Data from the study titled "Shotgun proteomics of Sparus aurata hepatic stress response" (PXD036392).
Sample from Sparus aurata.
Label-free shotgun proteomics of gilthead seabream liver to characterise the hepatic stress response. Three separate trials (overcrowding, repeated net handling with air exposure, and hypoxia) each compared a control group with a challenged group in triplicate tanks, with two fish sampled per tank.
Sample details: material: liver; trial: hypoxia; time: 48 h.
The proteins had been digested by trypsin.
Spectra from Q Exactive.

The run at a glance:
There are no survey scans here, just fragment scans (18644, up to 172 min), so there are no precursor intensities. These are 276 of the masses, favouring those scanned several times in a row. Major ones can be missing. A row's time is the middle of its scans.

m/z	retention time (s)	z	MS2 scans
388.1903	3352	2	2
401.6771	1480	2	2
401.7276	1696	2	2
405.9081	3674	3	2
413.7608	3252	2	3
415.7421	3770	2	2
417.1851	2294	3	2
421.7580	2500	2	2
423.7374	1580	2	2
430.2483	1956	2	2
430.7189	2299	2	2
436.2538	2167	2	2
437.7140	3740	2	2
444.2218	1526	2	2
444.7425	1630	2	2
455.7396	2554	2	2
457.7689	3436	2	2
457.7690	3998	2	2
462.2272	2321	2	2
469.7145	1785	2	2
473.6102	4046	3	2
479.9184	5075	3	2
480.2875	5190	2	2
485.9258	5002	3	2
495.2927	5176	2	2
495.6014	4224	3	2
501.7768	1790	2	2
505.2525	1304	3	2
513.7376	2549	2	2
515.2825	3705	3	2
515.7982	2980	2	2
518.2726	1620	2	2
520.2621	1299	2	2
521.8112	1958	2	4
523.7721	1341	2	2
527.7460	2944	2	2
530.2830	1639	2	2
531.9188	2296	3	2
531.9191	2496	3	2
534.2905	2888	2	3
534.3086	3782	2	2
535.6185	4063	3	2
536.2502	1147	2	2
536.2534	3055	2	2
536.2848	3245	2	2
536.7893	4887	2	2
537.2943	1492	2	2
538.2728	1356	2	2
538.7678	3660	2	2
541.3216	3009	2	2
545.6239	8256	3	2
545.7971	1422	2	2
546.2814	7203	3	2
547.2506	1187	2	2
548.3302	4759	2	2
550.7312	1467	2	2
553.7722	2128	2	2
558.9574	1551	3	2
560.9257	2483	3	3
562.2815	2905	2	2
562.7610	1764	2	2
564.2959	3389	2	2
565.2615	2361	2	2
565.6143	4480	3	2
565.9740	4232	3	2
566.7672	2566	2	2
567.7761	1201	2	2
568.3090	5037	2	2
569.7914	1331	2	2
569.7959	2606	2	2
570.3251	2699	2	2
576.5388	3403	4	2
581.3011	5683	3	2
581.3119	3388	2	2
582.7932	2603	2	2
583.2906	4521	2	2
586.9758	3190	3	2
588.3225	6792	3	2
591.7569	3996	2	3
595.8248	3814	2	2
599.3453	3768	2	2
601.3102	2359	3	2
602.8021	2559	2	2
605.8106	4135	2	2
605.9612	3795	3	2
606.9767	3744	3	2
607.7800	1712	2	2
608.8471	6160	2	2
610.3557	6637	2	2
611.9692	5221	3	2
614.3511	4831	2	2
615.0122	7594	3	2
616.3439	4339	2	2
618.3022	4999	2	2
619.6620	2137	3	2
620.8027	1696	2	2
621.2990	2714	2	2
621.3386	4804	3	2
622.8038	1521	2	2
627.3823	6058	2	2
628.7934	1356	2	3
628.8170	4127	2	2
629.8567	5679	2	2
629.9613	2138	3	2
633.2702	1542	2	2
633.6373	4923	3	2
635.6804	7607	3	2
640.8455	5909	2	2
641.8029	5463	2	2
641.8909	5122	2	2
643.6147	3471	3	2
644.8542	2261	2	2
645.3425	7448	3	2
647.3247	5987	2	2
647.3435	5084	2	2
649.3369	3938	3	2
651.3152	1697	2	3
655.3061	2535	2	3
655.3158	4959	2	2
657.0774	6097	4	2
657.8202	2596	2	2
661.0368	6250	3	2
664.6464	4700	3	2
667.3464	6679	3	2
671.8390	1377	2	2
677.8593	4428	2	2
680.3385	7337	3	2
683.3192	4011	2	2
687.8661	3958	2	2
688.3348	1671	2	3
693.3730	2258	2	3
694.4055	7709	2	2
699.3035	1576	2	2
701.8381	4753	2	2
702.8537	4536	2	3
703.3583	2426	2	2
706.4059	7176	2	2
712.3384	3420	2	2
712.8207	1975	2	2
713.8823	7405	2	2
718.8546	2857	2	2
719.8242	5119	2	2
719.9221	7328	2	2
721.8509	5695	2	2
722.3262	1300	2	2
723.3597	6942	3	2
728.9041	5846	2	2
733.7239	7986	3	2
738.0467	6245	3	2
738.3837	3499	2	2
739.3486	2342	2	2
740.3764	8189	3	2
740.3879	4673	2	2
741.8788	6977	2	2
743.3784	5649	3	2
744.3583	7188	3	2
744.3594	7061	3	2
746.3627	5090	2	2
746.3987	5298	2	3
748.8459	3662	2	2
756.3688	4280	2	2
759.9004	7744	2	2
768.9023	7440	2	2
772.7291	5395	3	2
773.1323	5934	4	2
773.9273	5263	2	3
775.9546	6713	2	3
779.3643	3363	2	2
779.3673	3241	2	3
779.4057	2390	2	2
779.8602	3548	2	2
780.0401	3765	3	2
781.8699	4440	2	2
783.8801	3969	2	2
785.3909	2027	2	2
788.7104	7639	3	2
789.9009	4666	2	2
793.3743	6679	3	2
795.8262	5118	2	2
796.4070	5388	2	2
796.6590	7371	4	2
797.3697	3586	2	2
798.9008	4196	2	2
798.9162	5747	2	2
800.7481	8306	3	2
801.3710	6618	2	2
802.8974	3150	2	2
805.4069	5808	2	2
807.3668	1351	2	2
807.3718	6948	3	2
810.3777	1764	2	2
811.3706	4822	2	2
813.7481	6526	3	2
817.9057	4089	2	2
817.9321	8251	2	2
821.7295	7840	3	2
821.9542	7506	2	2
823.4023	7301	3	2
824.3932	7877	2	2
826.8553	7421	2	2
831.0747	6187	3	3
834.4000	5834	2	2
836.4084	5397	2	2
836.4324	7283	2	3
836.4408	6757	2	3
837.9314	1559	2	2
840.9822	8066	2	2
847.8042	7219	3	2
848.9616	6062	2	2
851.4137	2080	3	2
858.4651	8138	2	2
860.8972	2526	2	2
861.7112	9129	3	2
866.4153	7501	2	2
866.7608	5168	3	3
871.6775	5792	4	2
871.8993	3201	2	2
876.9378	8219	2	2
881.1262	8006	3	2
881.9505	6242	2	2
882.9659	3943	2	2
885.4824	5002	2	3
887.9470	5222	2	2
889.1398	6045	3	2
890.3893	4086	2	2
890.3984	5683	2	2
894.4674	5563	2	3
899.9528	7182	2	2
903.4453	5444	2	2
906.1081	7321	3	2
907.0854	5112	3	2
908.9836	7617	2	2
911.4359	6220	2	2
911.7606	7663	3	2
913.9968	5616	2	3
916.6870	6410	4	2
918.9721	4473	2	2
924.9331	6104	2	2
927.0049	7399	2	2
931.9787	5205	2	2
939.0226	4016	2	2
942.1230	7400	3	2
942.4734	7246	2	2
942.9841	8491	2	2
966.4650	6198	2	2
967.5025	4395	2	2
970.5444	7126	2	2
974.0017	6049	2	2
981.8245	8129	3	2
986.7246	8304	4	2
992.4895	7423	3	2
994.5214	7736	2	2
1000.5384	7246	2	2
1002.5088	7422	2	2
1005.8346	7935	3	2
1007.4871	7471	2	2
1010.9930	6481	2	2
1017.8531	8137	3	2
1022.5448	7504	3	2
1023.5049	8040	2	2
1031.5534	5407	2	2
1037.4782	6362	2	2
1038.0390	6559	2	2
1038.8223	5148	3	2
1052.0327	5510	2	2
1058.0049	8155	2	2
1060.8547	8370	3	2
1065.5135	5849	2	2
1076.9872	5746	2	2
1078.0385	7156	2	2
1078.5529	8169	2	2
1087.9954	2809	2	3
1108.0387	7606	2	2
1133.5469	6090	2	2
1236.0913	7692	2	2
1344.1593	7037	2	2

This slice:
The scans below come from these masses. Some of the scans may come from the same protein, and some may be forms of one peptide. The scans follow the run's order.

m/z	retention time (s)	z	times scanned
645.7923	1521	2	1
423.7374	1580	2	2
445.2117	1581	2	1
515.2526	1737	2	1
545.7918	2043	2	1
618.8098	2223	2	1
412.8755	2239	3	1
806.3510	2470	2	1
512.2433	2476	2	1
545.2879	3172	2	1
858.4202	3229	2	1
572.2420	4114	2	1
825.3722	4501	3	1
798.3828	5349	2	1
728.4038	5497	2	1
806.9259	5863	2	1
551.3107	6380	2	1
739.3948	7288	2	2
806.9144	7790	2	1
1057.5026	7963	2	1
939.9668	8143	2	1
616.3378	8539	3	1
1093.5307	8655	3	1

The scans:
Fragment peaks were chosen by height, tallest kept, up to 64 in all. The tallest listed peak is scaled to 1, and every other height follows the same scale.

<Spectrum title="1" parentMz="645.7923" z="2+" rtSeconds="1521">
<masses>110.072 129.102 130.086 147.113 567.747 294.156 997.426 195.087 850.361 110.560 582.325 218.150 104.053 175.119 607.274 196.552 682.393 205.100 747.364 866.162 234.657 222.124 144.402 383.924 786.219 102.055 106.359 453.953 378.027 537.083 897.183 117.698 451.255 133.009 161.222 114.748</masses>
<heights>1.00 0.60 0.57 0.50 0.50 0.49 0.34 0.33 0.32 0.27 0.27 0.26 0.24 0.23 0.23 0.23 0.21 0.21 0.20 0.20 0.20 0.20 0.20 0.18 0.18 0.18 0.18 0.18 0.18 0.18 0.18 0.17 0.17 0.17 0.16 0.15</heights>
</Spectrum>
Labelled peaks: 147.113 = y(1); 218.150 = y(2); 607.274 = y(5); 850.361 = y(7); 997.426 = y(8); 567.747 = y(9)(2+); 294.156 = b(3); 130.086 = y(1)-NH3; 129.102 = a(2); 195.087 = int(GH); 102.055 = Imm-E; 104.053 = Imm-M; 110.072 = Imm-H
Best match: VGHFNEEEMAK
How sure: secure, 99%
Protein: Tubulin folding cofactor B (TBCB, A0A671VWR8)

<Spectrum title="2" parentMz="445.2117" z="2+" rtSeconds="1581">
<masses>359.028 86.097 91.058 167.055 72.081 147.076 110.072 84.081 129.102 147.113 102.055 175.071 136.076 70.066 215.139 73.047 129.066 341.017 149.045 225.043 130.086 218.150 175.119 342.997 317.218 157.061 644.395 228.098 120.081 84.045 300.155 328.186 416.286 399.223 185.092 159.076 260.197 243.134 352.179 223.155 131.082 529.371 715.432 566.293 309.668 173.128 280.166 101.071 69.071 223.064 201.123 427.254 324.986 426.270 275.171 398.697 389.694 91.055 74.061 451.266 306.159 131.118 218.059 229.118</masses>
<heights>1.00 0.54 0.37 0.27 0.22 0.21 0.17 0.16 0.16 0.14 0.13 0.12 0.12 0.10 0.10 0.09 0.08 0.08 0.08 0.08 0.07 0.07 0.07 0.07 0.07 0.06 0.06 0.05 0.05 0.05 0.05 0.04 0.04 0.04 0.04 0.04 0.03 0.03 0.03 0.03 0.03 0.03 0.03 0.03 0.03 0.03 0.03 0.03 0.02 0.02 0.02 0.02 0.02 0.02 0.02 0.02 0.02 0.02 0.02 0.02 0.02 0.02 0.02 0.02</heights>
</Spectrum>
Labelled peaks: nothing assigned
Best match: none found

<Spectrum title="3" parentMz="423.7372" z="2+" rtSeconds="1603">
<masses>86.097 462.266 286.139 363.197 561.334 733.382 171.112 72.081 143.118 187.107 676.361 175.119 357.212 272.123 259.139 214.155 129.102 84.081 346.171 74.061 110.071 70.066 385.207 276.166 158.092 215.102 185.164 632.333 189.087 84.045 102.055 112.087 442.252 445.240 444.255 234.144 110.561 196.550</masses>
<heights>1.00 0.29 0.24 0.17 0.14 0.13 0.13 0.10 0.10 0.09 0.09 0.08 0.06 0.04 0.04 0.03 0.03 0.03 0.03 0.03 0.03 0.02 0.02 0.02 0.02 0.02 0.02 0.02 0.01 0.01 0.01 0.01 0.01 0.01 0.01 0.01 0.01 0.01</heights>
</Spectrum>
Labelled peaks: 175.119 = y(1); 276.166 = y(2); 363.197 = y(3); 462.266 = y(4); 561.334 = y(5); 676.361 = y(6); 733.382 = y(7); 171.112 = b(2); 286.139 = b(3); 385.207 = b(4); 158.092 = y(1)-NH3; 259.139 = y(2)-NH3; 346.171 = y(3)-NH3; 444.255 = y(4)-H2O; 445.240 = y(4)-NH3; 143.118 = a(2); 357.212 = a(4); 187.107 = int(VS); 189.087 = int(ST); 215.102 = int(DV); 272.123 = int(GDV); 72.081 = Imm-V; 74.061 = Imm-T; 86.097 = Imm-L/I; 112.087 = Imm-R-NH3
Best match: LGDVVSTR
How sure: secure, 99%
Protein: Cellular retinoic acid-binding protein 1 (H-FABP, M9P0N9)

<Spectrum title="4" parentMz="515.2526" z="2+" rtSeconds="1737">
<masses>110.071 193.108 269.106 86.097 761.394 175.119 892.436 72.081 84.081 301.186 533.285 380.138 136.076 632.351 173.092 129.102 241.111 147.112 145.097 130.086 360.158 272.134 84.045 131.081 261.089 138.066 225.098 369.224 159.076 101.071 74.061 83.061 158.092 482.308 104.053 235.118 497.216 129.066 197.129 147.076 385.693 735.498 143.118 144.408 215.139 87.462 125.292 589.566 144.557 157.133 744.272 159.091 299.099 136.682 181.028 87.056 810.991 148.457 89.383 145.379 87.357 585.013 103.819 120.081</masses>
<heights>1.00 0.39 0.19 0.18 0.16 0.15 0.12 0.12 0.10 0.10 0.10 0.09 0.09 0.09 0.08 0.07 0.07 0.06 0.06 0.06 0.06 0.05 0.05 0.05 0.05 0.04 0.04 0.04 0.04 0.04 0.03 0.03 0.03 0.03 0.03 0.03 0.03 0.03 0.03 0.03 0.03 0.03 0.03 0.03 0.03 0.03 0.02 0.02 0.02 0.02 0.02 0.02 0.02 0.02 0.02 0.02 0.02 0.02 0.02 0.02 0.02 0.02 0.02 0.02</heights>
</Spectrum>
Labelled peaks: 175.119 = y(1); 533.285 = y(4); 632.351 = y(5); 761.394 = y(6); 892.436 = y(7); 269.106 = b(2); 497.216 = b(4); 158.092 = y(1)-NH3; 272.134 = y(2)-NH3; 380.138 = b(3)-H2O; 241.111 = a(2); 261.089 = int(ME); 360.158 = int(MEV); 72.081 = Imm-V; 84.045 = Imm-E-H2O; 86.097 = Imm-L/I; 87.056 = Imm-N; 104.053 = Imm-M; 110.071 = Imm-H
Best match: HMEVMINR
How sure: secure, 99%
Protein: Sterol carrier protein 2 (SCP2, A0A671V0N2)

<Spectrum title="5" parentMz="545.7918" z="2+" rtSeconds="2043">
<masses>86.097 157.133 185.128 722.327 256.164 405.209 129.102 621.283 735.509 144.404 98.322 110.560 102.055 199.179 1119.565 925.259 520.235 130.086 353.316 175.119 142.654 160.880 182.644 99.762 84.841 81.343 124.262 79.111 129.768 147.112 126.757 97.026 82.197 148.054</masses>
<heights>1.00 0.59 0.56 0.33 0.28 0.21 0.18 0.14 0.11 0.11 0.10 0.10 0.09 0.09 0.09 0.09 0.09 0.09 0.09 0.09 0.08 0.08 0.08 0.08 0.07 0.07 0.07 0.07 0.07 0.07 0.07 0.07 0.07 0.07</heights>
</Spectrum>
Labelled peaks: 175.119 = y(1); 405.209 = y(3); 520.235 = y(4); 621.283 = y(5); 722.327 = y(6); 185.128 = b(2); 256.164 = b(3); 157.133 = a(2); 86.097 = Imm-L/I; 102.055 = Imm-E
Best match: LAALTTDTER
How sure: secure, 99%
Protein: General vesicular transport factor p115 (USO1, A0A671WUZ8)

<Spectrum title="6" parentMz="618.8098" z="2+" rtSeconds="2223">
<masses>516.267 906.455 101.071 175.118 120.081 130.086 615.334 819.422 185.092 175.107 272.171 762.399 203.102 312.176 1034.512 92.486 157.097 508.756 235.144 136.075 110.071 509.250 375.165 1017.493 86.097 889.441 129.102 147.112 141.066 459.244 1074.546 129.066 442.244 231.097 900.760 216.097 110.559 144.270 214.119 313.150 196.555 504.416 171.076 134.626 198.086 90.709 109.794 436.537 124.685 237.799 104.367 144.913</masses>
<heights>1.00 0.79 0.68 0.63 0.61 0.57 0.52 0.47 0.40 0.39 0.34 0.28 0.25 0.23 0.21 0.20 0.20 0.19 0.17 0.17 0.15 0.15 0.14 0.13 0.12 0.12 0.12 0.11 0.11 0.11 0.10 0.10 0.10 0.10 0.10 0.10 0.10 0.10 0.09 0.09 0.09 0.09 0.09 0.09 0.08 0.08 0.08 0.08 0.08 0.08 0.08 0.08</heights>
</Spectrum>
Labelled peaks: 175.118 = y(1); 312.176 = y(2); 459.244 = y(3); 516.267 = y(4); 615.334 = y(5); 762.399 = y(6); 819.422 = y(7); 906.455 = y(8); 1034.512 = y(9); 203.102 = b(2); 1017.493 = y(9)-NH3; 508.756 = y(9)-H2O(2+); 509.250 = y(9)-NH3(2+); 185.092 = b(2)-H2O; 313.150 = b(3)-H2O; 175.107 = a(2); 129.102 = int(VG-CO); 157.097 = int(VG); 198.086 = int(QS-H2O); 216.097 = int(QS); 101.071 = Imm-Q; 110.071 = Imm-H; 120.081 = Imm-F
Best match: TTQSGFVGFHR
How sure: secure, 99%
Protein: Uricase (uox, A0A671YRD6)

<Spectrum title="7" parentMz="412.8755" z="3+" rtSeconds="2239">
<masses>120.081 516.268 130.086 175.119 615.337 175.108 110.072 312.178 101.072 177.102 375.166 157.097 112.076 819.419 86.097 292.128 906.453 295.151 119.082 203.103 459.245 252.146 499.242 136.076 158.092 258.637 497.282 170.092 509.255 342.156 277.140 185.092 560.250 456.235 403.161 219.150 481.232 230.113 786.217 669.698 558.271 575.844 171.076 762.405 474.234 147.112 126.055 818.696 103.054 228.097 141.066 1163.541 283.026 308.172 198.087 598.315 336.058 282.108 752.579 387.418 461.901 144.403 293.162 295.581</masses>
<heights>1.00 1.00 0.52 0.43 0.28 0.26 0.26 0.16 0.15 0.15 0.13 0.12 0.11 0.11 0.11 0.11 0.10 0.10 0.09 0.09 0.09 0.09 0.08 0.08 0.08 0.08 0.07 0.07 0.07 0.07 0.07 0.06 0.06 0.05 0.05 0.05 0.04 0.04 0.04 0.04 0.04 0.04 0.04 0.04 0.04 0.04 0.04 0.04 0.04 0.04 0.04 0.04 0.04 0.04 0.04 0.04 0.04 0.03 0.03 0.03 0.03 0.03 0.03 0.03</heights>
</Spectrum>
The same neutral mass as scan 6, in a different charge state and at about the same time. Shared peaks include scan 6's y(1), y(2), y(3), y(4), y(5), y(6), y(7) and y(8).
Labelled peaks: 175.119 = y(1); 312.178 = y(2); 459.245 = y(3); 516.268 = y(4); 258.637 = y(4)(2+); 615.337 = y(5); 308.172 = y(5)(2+); 762.405 = y(6); 819.419 = y(7); 906.453 = y(8); 203.103 = b(2); 158.092 = y(1)-NH3; 295.151 = y(2)-NH3; 499.242 = y(4)-NH3; 598.315 = y(5)-NH3; 185.092 = b(2)-H2O; 175.108 = a(2); 157.097 = int(VG); 230.113 = int(TQ); 292.128 = int(SGF); 342.156 = int(GFH); 101.072 = Imm-Q; 110.072 = Imm-H; 120.081 = Imm-F
Best match: TTQSGFVGFHR
How sure: secure, 99%
Protein: Uricase (uox, A0A671YRD6)

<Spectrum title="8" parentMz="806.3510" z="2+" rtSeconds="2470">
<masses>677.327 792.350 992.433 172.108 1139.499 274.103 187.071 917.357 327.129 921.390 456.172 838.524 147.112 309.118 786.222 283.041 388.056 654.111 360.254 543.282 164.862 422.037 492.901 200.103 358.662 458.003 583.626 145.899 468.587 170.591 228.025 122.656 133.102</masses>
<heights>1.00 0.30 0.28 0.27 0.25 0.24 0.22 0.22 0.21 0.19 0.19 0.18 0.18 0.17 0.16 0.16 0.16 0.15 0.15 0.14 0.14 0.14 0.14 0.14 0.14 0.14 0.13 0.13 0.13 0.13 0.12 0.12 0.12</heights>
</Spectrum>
Labelled peaks: 147.112 = y(1); 677.327 = y(6); 792.350 = y(7); 921.390 = y(8); 992.433 = y(9); 1139.499 = y(10); 200.103 = b(2); 327.129 = b(4)-NH3; 456.172 = b(5)-NH3; 917.357 = b(9)-H2O; 172.108 = a(2); 187.071 = int(GE); 274.103 = int(SGE)
Best match: QASGEFAEDPC(+57.02)SSVK
How sure: secure, 99%
Protein: Catenin alpha-1 (ctnna1, A0A671TZE5)

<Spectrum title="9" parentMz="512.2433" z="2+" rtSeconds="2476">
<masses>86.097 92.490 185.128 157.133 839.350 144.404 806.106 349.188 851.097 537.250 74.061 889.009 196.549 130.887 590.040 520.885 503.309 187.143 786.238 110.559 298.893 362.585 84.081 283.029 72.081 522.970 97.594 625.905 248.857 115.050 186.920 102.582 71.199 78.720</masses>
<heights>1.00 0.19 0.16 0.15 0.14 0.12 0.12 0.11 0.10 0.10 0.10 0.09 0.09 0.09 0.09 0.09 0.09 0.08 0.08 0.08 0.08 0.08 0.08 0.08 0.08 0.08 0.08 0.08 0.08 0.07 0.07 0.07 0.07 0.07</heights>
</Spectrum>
Labelled peaks: 349.188 = y(3); 537.250 = y(5); 839.350 = y(8); 185.128 = b(2); 157.133 = a(2); 84.081 = Imm-K-NH3; 86.097 = Imm-L/I
Best match: IAGNMGMAMK
How sure: probable, 90%
Protein: Sterol carrier protein 2 (SCP2, A0A671V0N2)

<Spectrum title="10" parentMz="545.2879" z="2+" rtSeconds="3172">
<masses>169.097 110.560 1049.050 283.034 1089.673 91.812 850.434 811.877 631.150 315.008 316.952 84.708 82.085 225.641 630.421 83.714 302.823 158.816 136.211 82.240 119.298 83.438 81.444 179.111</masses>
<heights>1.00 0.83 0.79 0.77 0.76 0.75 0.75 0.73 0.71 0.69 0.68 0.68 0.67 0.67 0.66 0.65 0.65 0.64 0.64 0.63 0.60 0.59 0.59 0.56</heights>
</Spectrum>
Labelled peaks: 850.434 = y(8); 169.097 = b(2)
Best match: APAGFDSVVAR
How sure: uncertain, 60%
Protein: Poly [ADP-ribose] polymerase (PARP3, A0A671UE98), if the peptide is right

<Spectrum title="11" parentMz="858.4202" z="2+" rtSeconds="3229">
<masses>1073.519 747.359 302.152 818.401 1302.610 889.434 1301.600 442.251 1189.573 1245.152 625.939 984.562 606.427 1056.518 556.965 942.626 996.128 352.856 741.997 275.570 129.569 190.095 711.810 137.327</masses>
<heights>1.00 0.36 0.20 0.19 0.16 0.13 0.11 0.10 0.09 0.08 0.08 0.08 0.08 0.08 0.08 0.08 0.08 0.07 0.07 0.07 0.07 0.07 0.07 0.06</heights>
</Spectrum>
Labelled peaks: 747.359 = y(7); 818.401 = y(8); 889.434 = y(9); 1073.519 = y(11); 1301.600 = y(13); 302.152 = b(3); 1302.610 = y(13) 13C
Best match: LGMINNPSAAPSAETSR
How sure: probable, 90%
Protein: UDP-glucose ceramide glucosyltransferase-like 1 (UGGT1, A0A671YMB6)

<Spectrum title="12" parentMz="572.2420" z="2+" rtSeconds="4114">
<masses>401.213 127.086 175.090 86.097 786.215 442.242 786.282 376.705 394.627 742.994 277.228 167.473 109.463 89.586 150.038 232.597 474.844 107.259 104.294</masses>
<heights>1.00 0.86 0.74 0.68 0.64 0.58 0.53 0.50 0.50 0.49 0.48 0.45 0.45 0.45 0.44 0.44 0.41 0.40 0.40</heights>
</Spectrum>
Labelled peaks: 401.213 = y(3); 175.090 = a(2)
Best match: AMDFYDPER
How sure: uncertain, 60%
Protein: 3'-phosphoadenosine 5'-phosphosulfate synthase 2a (PAPSS2, A0A671WQR6), if the peptide is right

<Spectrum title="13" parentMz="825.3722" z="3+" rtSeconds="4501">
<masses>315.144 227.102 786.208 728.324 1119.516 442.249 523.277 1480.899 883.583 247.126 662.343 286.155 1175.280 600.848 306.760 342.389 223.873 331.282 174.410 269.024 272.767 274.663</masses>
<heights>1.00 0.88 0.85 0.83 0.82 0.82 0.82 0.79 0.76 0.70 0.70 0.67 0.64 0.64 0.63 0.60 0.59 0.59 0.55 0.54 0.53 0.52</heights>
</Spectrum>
Labelled peaks: 728.324 = y(6); 315.144 = b(3); 1119.516 = b(10)
Best match: GAWVHPEIDNPEYTHDATMYK
How sure: uncertain, 60%
Protein: Calreticulin (LOC115592024, A0A671Y4D4), if the peptide is right

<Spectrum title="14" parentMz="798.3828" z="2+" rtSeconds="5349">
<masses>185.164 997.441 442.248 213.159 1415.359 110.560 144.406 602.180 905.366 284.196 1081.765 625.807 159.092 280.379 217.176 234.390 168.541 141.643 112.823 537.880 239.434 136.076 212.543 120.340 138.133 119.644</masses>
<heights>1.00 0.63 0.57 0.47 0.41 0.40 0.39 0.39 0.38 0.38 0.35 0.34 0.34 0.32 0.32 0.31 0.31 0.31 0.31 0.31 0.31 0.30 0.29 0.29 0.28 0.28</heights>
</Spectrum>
Labelled peaks: 997.441 = y(8); 213.159 = b(2); 284.196 = b(3); 185.164 = a(2); 136.076 = Imm-Y; 159.092 = Imm-W
Best match: IVAEWSDYDQEIK
How sure: probable, 90%
Protein: UDP-glucose ceramide glucosyltransferase-like 1 (UGGT1, A0A671YMB6)

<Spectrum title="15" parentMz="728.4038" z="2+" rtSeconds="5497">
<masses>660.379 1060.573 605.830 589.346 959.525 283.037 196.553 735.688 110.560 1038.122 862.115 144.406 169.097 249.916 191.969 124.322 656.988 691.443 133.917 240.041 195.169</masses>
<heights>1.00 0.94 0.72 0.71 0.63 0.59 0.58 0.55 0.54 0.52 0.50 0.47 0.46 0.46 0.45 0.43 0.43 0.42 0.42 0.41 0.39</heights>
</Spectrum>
Labelled peaks: 589.346 = y(5); 660.379 = y(6); 959.525 = y(9); 1060.573 = y(10); 605.830 = y(12)-H2O(2+)
Best match: LNPATGELAFAPVR
How sure: probable, 90%
Protein: Junctional adhesion molecule A (f11r.1, A0A671YGY1)

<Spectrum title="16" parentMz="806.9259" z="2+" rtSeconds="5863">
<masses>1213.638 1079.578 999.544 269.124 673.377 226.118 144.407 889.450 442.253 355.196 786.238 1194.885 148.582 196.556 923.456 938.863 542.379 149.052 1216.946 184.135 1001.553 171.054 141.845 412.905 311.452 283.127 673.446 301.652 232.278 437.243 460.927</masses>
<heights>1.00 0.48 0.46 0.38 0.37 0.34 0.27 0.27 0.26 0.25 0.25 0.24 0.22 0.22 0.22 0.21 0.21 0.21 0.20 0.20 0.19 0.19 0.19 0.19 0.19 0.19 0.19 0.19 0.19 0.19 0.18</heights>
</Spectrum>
Labelled peaks: 673.377 = y(5); 889.450 = y(7); 1213.638 = y(11); 269.124 = b(3)-H2O; 923.456 = b(10)-NH3; 226.118 = int(PAG)
Best match: QGTLPAGVTDAQLWR
How sure: uncertain, 60%
Protein: Sidoreflexin (SFXN5, A0A671W409), if the peptide is right

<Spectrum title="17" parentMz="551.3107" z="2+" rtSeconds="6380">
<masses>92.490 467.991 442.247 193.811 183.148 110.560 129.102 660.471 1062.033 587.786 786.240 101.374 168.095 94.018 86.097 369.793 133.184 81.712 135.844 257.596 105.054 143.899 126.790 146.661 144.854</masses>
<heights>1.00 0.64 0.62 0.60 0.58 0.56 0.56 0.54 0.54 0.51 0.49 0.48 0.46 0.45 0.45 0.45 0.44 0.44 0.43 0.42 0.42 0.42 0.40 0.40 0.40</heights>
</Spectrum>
Labelled peaks: nothing assigned
Best match: not identified

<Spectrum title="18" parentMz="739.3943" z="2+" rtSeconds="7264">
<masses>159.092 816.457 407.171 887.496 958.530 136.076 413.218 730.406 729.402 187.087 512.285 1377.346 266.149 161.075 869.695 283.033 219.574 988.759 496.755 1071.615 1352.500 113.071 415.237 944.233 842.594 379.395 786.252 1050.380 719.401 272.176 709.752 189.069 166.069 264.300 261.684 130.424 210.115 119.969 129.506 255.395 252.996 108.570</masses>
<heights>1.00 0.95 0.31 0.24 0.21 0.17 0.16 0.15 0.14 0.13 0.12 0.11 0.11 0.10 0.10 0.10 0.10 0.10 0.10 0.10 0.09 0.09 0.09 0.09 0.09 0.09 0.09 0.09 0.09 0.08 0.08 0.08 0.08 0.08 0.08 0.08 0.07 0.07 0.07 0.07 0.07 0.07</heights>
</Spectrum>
Labelled peaks: 719.401 = y(7); 816.457 = y(8); 887.496 = y(9); 958.530 = y(10); 1071.615 = y(11); 407.171 = b(3); 266.149 = int(APP); 413.218 = int(PPAF); 512.285 = int(PPAFV); 136.076 = Imm-Y; 159.092 = Imm-W
Best match: YGWLAAPPAFVSAK
How sure: probable, 90%
Protein: 1,4-alpha-glucan branching enzyme (GBE1, A0A671V463)

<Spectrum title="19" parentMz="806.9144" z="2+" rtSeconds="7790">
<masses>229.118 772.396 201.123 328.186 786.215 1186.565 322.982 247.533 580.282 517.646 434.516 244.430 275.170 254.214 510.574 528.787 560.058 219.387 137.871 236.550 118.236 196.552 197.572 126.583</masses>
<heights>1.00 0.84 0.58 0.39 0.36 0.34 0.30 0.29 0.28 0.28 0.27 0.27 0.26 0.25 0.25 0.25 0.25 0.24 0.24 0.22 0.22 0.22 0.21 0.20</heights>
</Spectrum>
Labelled peaks: 275.170 = y(3); 772.396 = y(7); 1186.565 = y(11); 229.118 = b(2); 328.186 = b(3); 201.123 = a(2)
Best match: DIVVGDELPDWVGAK
How sure: probable, 90%
Protein: phosphorylase kinase (PHKG2, A0A671W6W8)

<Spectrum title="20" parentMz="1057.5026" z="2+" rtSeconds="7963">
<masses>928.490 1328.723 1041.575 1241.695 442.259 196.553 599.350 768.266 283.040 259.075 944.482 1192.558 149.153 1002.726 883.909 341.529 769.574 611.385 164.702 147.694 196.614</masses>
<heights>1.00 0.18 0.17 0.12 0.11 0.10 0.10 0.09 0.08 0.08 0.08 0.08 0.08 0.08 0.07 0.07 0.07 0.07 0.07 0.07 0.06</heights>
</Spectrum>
Labelled peaks: 599.350 = y(5); 928.490 = y(8); 1041.575 = y(9); 1241.695 = y(11); 1328.723 = y(12); 259.075 = b(2)-H2O; 768.266 = b(6)-H2O
Best match: EM(+15.99)YTNMSSLIPMTPVIDR
How sure: favoured, 80%
Other candidates: EMYTNM(+15.99)SSLIPMTPVIDR (outside chance, 10%)
Same sequence; the site is what is uncertain.
Protein: 1,4-alpha-glucan branching enzyme (GBE1, A0A671V463)

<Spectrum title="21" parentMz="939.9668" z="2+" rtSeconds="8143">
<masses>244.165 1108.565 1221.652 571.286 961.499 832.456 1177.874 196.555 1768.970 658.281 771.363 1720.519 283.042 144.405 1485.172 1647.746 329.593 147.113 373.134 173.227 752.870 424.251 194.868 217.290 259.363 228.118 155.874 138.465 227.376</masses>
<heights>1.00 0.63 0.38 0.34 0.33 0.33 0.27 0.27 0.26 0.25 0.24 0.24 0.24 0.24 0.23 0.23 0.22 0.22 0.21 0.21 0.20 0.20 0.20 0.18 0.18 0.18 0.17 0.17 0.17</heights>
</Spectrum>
Labelled peaks: 147.113 = y(1); 244.165 = y(2); 832.456 = y(8); 961.499 = y(9); 1108.565 = y(10); 1221.652 = y(11); 658.281 = b(6); 771.363 = b(7); 373.134 = int(AGDE)
Best match: VAGDEWLFEGPGTYIPK
How sure: probable, 90%
Protein: Major vault protein (MVP, A0A671WGR6)

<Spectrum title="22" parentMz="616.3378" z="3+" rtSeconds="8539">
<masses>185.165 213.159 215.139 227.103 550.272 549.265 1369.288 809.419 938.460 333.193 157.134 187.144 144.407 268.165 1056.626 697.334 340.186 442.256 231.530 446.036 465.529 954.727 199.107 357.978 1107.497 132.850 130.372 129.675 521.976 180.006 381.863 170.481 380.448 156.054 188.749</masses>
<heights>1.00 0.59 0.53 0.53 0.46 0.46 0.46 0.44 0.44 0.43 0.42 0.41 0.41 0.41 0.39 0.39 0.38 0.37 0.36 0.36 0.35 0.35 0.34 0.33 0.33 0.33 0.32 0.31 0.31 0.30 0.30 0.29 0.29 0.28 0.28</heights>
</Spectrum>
Labelled peaks: 333.193 = y(2); 549.265 = y(4); 809.419 = y(6); 938.460 = y(7); 213.159 = b(2); 185.165 = a(2); 340.186 = int(PEL)
Best match: IVAITLNSPELFSEWK
How sure: probable, 90%
Protein: Aspartate aminotransferase (GOT1, A0A671W439)

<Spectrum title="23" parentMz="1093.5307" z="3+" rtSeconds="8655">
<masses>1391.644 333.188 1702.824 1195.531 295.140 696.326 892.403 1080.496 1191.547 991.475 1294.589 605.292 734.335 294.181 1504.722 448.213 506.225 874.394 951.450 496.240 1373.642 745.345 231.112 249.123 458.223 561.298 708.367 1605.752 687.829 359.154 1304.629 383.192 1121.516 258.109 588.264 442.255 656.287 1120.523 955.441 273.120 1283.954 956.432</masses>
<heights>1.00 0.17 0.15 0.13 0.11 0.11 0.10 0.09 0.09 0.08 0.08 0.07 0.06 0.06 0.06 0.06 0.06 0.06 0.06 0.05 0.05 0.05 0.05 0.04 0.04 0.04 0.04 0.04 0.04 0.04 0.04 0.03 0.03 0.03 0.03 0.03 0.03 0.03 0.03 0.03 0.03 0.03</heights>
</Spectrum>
Labelled peaks: 333.188 = y(3); 448.213 = y(4); 561.298 = y(5); 708.367 = y(6); 951.450 = y(8); 1080.496 = y(9); 1195.531 = y(10); 1294.589 = y(11); 696.326 = y(12)(2+); 1504.722 = y(13); 1702.824 = y(15); 249.123 = b(2); 506.225 = b(4); 605.292 = b(5); 734.335 = b(6); 892.403 = b(8); 991.475 = b(9); 1120.523 = b(10); 1191.547 = b(11); 1304.629 = b(12); 231.112 = b(2)-H2O; 588.264 = b(5)-NH3; 874.394 = b(8)-H2O; 1373.642 = b(13)-H2O; 258.109 = int(EQ); 273.120 = int(SAN); 359.154 = int(TEQ); 458.223 = int(TEQV)
Best match: FTEQVESAVEALSANPTLPVDENEFIDASR
How sure: secure, 99%
Protein: Catenin alpha-1 (ctnna1, A0A671TZE5)

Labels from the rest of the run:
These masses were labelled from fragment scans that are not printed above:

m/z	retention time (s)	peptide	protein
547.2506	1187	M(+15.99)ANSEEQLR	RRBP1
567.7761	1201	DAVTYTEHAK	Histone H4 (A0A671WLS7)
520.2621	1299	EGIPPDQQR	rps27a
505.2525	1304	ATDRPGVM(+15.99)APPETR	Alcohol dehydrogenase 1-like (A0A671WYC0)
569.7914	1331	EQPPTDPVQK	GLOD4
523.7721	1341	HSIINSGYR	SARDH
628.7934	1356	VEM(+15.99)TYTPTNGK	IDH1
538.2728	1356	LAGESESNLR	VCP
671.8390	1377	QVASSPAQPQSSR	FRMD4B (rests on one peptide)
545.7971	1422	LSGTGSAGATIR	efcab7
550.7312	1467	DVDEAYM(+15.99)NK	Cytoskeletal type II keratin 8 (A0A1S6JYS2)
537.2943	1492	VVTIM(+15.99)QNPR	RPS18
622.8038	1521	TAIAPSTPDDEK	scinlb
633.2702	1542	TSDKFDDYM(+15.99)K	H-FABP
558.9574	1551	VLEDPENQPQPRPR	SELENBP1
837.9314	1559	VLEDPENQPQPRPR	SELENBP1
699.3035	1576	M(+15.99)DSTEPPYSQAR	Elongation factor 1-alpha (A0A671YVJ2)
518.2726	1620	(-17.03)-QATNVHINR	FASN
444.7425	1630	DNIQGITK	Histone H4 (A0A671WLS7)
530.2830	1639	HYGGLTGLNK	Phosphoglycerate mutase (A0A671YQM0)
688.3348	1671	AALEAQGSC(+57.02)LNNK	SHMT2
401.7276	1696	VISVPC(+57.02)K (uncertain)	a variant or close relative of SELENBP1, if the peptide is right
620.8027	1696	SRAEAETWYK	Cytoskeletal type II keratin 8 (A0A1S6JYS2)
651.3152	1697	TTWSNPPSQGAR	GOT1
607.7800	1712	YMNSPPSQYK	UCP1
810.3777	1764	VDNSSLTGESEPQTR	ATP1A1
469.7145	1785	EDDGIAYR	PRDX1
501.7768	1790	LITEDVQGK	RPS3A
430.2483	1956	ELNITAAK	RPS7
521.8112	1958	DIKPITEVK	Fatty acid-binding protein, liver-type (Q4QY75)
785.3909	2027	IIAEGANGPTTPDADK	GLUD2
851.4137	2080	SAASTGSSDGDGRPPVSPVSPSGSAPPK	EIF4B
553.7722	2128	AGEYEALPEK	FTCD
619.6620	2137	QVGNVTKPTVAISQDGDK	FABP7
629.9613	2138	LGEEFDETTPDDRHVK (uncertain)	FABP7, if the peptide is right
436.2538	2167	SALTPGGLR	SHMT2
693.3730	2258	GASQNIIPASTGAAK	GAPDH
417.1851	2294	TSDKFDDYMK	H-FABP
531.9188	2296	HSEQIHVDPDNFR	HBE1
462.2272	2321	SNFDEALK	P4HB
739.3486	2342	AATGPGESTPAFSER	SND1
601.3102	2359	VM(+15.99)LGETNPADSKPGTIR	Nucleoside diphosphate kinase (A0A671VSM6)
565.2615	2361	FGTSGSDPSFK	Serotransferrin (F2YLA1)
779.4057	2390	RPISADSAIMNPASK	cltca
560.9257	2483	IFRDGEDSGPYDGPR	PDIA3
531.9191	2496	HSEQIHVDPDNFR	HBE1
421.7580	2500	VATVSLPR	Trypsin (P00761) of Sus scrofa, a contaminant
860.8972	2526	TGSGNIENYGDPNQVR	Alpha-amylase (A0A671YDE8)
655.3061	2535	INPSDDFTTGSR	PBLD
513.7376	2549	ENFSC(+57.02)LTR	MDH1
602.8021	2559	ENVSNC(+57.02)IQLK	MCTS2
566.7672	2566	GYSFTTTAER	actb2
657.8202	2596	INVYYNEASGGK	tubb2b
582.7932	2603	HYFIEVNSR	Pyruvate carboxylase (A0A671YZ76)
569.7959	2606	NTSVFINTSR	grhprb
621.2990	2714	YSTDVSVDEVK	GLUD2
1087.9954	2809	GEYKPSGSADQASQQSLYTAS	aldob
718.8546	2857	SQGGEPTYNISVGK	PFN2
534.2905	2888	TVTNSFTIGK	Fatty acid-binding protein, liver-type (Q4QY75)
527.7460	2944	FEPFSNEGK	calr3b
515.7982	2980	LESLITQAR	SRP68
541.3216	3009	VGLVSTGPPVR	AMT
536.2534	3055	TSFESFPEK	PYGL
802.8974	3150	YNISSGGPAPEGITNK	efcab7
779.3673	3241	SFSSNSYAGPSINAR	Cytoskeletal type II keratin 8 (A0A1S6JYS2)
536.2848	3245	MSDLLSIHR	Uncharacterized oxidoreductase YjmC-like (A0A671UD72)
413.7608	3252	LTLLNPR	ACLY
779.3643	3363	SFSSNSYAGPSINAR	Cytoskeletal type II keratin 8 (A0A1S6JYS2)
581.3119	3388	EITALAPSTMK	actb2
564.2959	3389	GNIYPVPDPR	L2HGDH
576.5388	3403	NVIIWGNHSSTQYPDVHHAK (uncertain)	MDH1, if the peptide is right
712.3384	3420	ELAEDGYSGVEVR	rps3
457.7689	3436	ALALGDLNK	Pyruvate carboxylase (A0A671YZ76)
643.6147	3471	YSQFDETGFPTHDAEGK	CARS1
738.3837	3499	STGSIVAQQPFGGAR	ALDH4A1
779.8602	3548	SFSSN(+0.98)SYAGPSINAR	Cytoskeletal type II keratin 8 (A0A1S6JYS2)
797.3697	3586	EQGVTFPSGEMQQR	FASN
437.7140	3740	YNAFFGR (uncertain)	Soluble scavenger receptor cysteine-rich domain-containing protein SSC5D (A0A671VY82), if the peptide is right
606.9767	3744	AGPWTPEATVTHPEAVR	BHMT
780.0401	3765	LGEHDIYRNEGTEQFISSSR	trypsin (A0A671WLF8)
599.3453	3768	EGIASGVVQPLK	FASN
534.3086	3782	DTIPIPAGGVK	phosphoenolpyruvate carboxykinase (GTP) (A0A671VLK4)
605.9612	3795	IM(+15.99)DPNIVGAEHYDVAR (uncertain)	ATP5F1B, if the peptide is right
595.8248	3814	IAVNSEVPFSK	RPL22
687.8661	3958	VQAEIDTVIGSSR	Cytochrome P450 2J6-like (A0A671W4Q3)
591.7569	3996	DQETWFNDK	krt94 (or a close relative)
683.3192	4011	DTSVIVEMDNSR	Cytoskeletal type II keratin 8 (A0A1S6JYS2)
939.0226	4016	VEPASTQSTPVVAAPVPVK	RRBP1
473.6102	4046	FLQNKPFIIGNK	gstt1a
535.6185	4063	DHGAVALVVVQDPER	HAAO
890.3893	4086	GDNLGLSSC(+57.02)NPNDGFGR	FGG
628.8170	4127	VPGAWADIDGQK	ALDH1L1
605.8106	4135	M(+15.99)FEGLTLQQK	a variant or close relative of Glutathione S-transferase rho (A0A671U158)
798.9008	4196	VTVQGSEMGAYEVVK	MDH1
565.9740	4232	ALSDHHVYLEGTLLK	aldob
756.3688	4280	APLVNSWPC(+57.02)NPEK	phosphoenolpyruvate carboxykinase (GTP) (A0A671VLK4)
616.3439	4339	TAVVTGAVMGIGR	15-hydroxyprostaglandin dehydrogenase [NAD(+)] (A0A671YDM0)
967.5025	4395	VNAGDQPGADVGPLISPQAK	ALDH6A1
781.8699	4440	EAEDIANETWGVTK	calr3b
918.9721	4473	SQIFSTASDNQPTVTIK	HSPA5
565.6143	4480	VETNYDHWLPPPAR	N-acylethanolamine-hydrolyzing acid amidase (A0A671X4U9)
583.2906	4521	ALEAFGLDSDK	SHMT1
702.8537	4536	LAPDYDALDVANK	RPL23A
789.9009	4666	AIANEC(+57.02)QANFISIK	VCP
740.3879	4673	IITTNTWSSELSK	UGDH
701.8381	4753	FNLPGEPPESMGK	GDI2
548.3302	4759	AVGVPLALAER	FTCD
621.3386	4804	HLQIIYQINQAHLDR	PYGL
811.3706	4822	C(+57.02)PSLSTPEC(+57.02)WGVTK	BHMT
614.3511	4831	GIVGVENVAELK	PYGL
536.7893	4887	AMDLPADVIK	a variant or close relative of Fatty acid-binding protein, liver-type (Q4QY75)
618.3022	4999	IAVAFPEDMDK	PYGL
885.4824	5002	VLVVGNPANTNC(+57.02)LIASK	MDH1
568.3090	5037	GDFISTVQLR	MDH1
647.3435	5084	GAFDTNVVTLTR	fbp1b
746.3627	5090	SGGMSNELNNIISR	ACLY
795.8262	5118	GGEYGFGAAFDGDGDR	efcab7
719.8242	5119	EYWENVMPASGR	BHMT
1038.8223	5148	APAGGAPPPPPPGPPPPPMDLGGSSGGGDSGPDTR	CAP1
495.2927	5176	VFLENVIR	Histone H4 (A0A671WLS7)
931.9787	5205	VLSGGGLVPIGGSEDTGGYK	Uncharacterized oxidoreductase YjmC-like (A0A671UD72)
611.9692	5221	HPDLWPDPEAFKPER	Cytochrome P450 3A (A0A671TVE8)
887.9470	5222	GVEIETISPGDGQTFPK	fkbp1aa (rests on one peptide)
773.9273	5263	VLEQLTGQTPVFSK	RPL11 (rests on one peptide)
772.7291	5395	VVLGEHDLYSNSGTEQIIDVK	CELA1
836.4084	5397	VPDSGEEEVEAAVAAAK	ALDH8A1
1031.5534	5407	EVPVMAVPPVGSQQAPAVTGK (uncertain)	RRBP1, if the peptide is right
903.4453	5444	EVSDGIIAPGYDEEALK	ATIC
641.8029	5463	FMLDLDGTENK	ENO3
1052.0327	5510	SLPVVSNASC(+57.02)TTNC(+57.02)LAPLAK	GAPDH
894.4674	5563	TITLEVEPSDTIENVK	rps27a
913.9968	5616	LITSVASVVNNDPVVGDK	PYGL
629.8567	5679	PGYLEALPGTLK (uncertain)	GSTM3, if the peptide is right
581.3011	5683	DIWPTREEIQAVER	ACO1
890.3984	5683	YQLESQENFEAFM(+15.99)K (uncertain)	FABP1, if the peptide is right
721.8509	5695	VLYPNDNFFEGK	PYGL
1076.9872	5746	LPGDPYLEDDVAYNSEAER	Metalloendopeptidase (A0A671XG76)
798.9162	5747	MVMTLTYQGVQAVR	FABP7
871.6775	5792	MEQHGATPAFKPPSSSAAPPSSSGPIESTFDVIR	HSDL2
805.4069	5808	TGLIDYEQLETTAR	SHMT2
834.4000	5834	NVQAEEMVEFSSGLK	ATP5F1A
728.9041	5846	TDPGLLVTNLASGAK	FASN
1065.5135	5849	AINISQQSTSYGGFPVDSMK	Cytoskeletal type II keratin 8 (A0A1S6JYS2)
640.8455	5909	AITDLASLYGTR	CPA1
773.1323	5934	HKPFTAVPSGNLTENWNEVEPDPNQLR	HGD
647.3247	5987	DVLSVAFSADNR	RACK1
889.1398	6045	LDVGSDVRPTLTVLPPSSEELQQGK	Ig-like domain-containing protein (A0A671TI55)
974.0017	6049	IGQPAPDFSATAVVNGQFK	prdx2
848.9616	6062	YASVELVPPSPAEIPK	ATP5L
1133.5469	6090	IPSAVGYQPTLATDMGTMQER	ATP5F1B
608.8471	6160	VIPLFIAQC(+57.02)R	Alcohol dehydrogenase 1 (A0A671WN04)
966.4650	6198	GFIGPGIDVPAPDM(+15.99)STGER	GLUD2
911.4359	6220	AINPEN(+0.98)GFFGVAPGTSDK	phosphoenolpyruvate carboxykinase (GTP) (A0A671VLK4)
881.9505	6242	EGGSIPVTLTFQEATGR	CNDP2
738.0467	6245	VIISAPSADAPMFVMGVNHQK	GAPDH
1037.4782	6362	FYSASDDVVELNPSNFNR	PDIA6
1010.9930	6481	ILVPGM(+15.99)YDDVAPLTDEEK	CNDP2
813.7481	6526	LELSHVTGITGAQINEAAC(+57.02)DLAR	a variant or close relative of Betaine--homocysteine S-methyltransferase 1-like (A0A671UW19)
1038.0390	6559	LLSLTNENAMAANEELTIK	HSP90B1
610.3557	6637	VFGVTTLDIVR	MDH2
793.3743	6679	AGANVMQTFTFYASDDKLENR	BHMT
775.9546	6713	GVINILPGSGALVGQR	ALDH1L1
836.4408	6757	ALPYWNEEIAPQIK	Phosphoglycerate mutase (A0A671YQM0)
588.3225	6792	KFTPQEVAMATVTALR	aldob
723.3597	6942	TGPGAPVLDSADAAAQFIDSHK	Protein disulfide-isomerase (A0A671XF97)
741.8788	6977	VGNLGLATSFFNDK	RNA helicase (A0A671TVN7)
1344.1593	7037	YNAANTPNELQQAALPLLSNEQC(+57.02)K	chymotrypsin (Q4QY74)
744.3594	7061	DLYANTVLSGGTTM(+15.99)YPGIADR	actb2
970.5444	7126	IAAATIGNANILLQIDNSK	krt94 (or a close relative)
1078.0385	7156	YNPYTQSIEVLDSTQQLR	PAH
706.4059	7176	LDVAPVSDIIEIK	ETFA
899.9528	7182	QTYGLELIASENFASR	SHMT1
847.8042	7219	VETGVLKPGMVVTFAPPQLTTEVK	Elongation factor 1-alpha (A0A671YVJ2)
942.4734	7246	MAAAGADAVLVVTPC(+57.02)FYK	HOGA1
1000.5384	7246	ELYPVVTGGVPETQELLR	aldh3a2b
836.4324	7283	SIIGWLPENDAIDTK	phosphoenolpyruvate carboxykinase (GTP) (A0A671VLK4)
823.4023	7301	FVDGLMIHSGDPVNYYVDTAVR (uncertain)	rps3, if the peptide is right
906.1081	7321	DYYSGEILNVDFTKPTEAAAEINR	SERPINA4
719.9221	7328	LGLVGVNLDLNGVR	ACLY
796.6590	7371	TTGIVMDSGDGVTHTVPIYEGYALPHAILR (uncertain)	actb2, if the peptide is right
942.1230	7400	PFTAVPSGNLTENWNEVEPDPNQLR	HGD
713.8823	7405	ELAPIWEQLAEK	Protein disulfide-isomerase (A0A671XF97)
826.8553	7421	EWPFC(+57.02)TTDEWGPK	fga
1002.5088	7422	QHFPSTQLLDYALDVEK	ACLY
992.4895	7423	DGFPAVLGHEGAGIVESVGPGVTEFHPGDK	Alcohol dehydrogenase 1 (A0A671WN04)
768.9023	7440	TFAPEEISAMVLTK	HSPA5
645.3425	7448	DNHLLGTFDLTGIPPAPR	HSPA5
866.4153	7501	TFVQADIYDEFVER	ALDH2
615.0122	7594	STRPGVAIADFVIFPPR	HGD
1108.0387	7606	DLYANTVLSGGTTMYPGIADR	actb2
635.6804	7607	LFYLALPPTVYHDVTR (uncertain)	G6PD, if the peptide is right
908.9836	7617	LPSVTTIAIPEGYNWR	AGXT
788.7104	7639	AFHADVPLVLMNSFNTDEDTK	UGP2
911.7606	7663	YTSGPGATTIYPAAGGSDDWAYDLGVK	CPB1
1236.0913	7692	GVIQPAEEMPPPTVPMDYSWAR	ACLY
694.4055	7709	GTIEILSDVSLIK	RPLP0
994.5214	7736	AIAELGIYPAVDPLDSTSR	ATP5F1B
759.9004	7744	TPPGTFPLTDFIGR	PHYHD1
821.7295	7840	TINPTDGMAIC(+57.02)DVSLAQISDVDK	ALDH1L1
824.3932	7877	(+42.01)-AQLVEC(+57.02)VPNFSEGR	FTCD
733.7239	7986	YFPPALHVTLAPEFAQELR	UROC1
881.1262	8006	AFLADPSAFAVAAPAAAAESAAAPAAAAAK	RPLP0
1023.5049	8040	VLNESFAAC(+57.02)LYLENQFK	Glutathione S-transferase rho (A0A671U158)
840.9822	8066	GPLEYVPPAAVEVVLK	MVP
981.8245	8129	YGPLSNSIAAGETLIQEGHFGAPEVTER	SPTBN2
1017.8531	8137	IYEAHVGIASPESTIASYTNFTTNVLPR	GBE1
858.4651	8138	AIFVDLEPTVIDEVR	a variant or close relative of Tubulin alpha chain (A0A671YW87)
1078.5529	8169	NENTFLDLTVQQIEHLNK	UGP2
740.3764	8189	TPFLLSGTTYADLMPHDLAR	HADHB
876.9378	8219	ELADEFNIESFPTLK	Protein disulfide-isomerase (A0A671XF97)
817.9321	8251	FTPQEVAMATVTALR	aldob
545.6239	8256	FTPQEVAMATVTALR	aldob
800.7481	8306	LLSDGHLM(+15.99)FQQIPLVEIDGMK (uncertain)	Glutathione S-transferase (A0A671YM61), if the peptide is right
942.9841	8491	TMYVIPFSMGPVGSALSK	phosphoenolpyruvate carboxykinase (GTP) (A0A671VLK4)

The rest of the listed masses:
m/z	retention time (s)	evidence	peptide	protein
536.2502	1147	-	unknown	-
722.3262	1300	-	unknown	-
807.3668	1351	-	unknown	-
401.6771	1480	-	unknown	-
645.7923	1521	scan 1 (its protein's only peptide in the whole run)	VGHFNEEEMAK	TBCB (rests on one peptide)
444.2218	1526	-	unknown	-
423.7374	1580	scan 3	LGDVVSTR	H-FABP
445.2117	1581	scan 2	unknown	-
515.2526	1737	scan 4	HMEVMINR	SCP2
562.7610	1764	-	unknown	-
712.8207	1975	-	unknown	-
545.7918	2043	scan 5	LAALTTDTER	USO1
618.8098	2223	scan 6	TTQSGFVGFHR	uox
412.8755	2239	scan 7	TTQSGFVGFHR	uox
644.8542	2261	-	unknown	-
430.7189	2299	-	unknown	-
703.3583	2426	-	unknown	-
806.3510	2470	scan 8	QASGEFAEDPC(+57.02)SSVK	ctnna1
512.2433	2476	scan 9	IAGNMGMAMK	SCP2
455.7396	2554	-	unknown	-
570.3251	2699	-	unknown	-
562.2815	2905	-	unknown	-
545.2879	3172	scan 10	APAGFDSVVAR (uncertain)	PARP3, if the peptide is right
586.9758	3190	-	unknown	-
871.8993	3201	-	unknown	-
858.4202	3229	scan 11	LGMINNPSAAPSAETSR	UGGT1
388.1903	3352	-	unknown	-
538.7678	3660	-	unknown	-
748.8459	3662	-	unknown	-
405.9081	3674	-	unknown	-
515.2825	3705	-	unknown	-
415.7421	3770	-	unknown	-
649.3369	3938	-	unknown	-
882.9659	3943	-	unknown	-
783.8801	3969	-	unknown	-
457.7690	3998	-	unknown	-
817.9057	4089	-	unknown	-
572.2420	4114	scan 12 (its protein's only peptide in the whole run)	AMDFYDPER (uncertain)	PAPSS2, if the peptide is right (rests on one peptide)
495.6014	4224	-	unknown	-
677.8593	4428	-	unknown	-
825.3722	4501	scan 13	GAWVHPEIDNPEYTHDATMYK (uncertain)	Calreticulin (A0A671Y4D4), if the peptide is right
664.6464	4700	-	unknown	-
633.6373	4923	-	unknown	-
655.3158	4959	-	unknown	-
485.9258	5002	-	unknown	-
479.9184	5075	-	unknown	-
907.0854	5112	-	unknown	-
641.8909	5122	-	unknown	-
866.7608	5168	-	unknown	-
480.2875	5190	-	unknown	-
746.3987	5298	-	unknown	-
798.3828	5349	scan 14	IVAEWSDYDQEIK	UGGT1
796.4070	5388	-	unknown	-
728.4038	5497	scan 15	LNPATGELAFAPVR	f11r.1
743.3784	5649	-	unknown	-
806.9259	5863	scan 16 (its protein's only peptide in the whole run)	QGTLPAGVTDAQLWR (uncertain)	SFXN5, if the peptide is right (rests on one peptide)
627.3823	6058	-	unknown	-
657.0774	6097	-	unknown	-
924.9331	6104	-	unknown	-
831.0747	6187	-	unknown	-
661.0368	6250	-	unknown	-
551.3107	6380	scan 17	unknown	-
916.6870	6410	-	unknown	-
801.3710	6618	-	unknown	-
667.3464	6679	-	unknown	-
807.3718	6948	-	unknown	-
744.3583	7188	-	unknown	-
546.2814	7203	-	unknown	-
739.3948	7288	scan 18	YGWLAAPPAFVSAK	GBE1
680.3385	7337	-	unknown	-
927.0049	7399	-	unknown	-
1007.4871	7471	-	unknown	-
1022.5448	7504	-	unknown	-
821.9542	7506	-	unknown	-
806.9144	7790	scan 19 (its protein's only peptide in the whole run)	DIVVGDELPDWVGAK	PHKG2 (rests on one peptide)
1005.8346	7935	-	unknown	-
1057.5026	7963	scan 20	EM(+15.99)YTNMSSLIPMTPVIDR (site uncertain)	GBE1
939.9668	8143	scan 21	VAGDEWLFEGPGTYIPK	MVP
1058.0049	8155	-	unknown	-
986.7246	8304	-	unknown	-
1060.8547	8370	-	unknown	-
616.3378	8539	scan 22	IVAITLNSPELFSEWK	GOT1
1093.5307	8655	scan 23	FTEQVESAVEALSANPTLPVDENEFIDASR	ctnna1
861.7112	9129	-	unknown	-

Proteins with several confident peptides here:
- Scans 4 and 9: 2 peptides of Sterol carrier protein 2 (SCP2, A0A671V0N2). These scans cover residues 163-170 and 543-552 of its 565 residues.
- Scans 8 and 23: 2 peptides of Catenin alpha-1 (ctnna1, A0A671TZE5). These scans cover residues 174-188 and 655-684 of its 975 residues.
- Scans 11 and 14: 2 peptides of UDP-glucose ceramide glucosyltransferase-like 1 (UGGT1, A0A671YMB6). These scans cover residues 784-800 and 1501-1513 of its 1539 residues.
- Scans 18 and 20: 2 peptides of 1,4-alpha-glucan branching enzyme (GBE1, A0A671V463). These scans cover residues 483-500 and 579-592 of its 689 residues.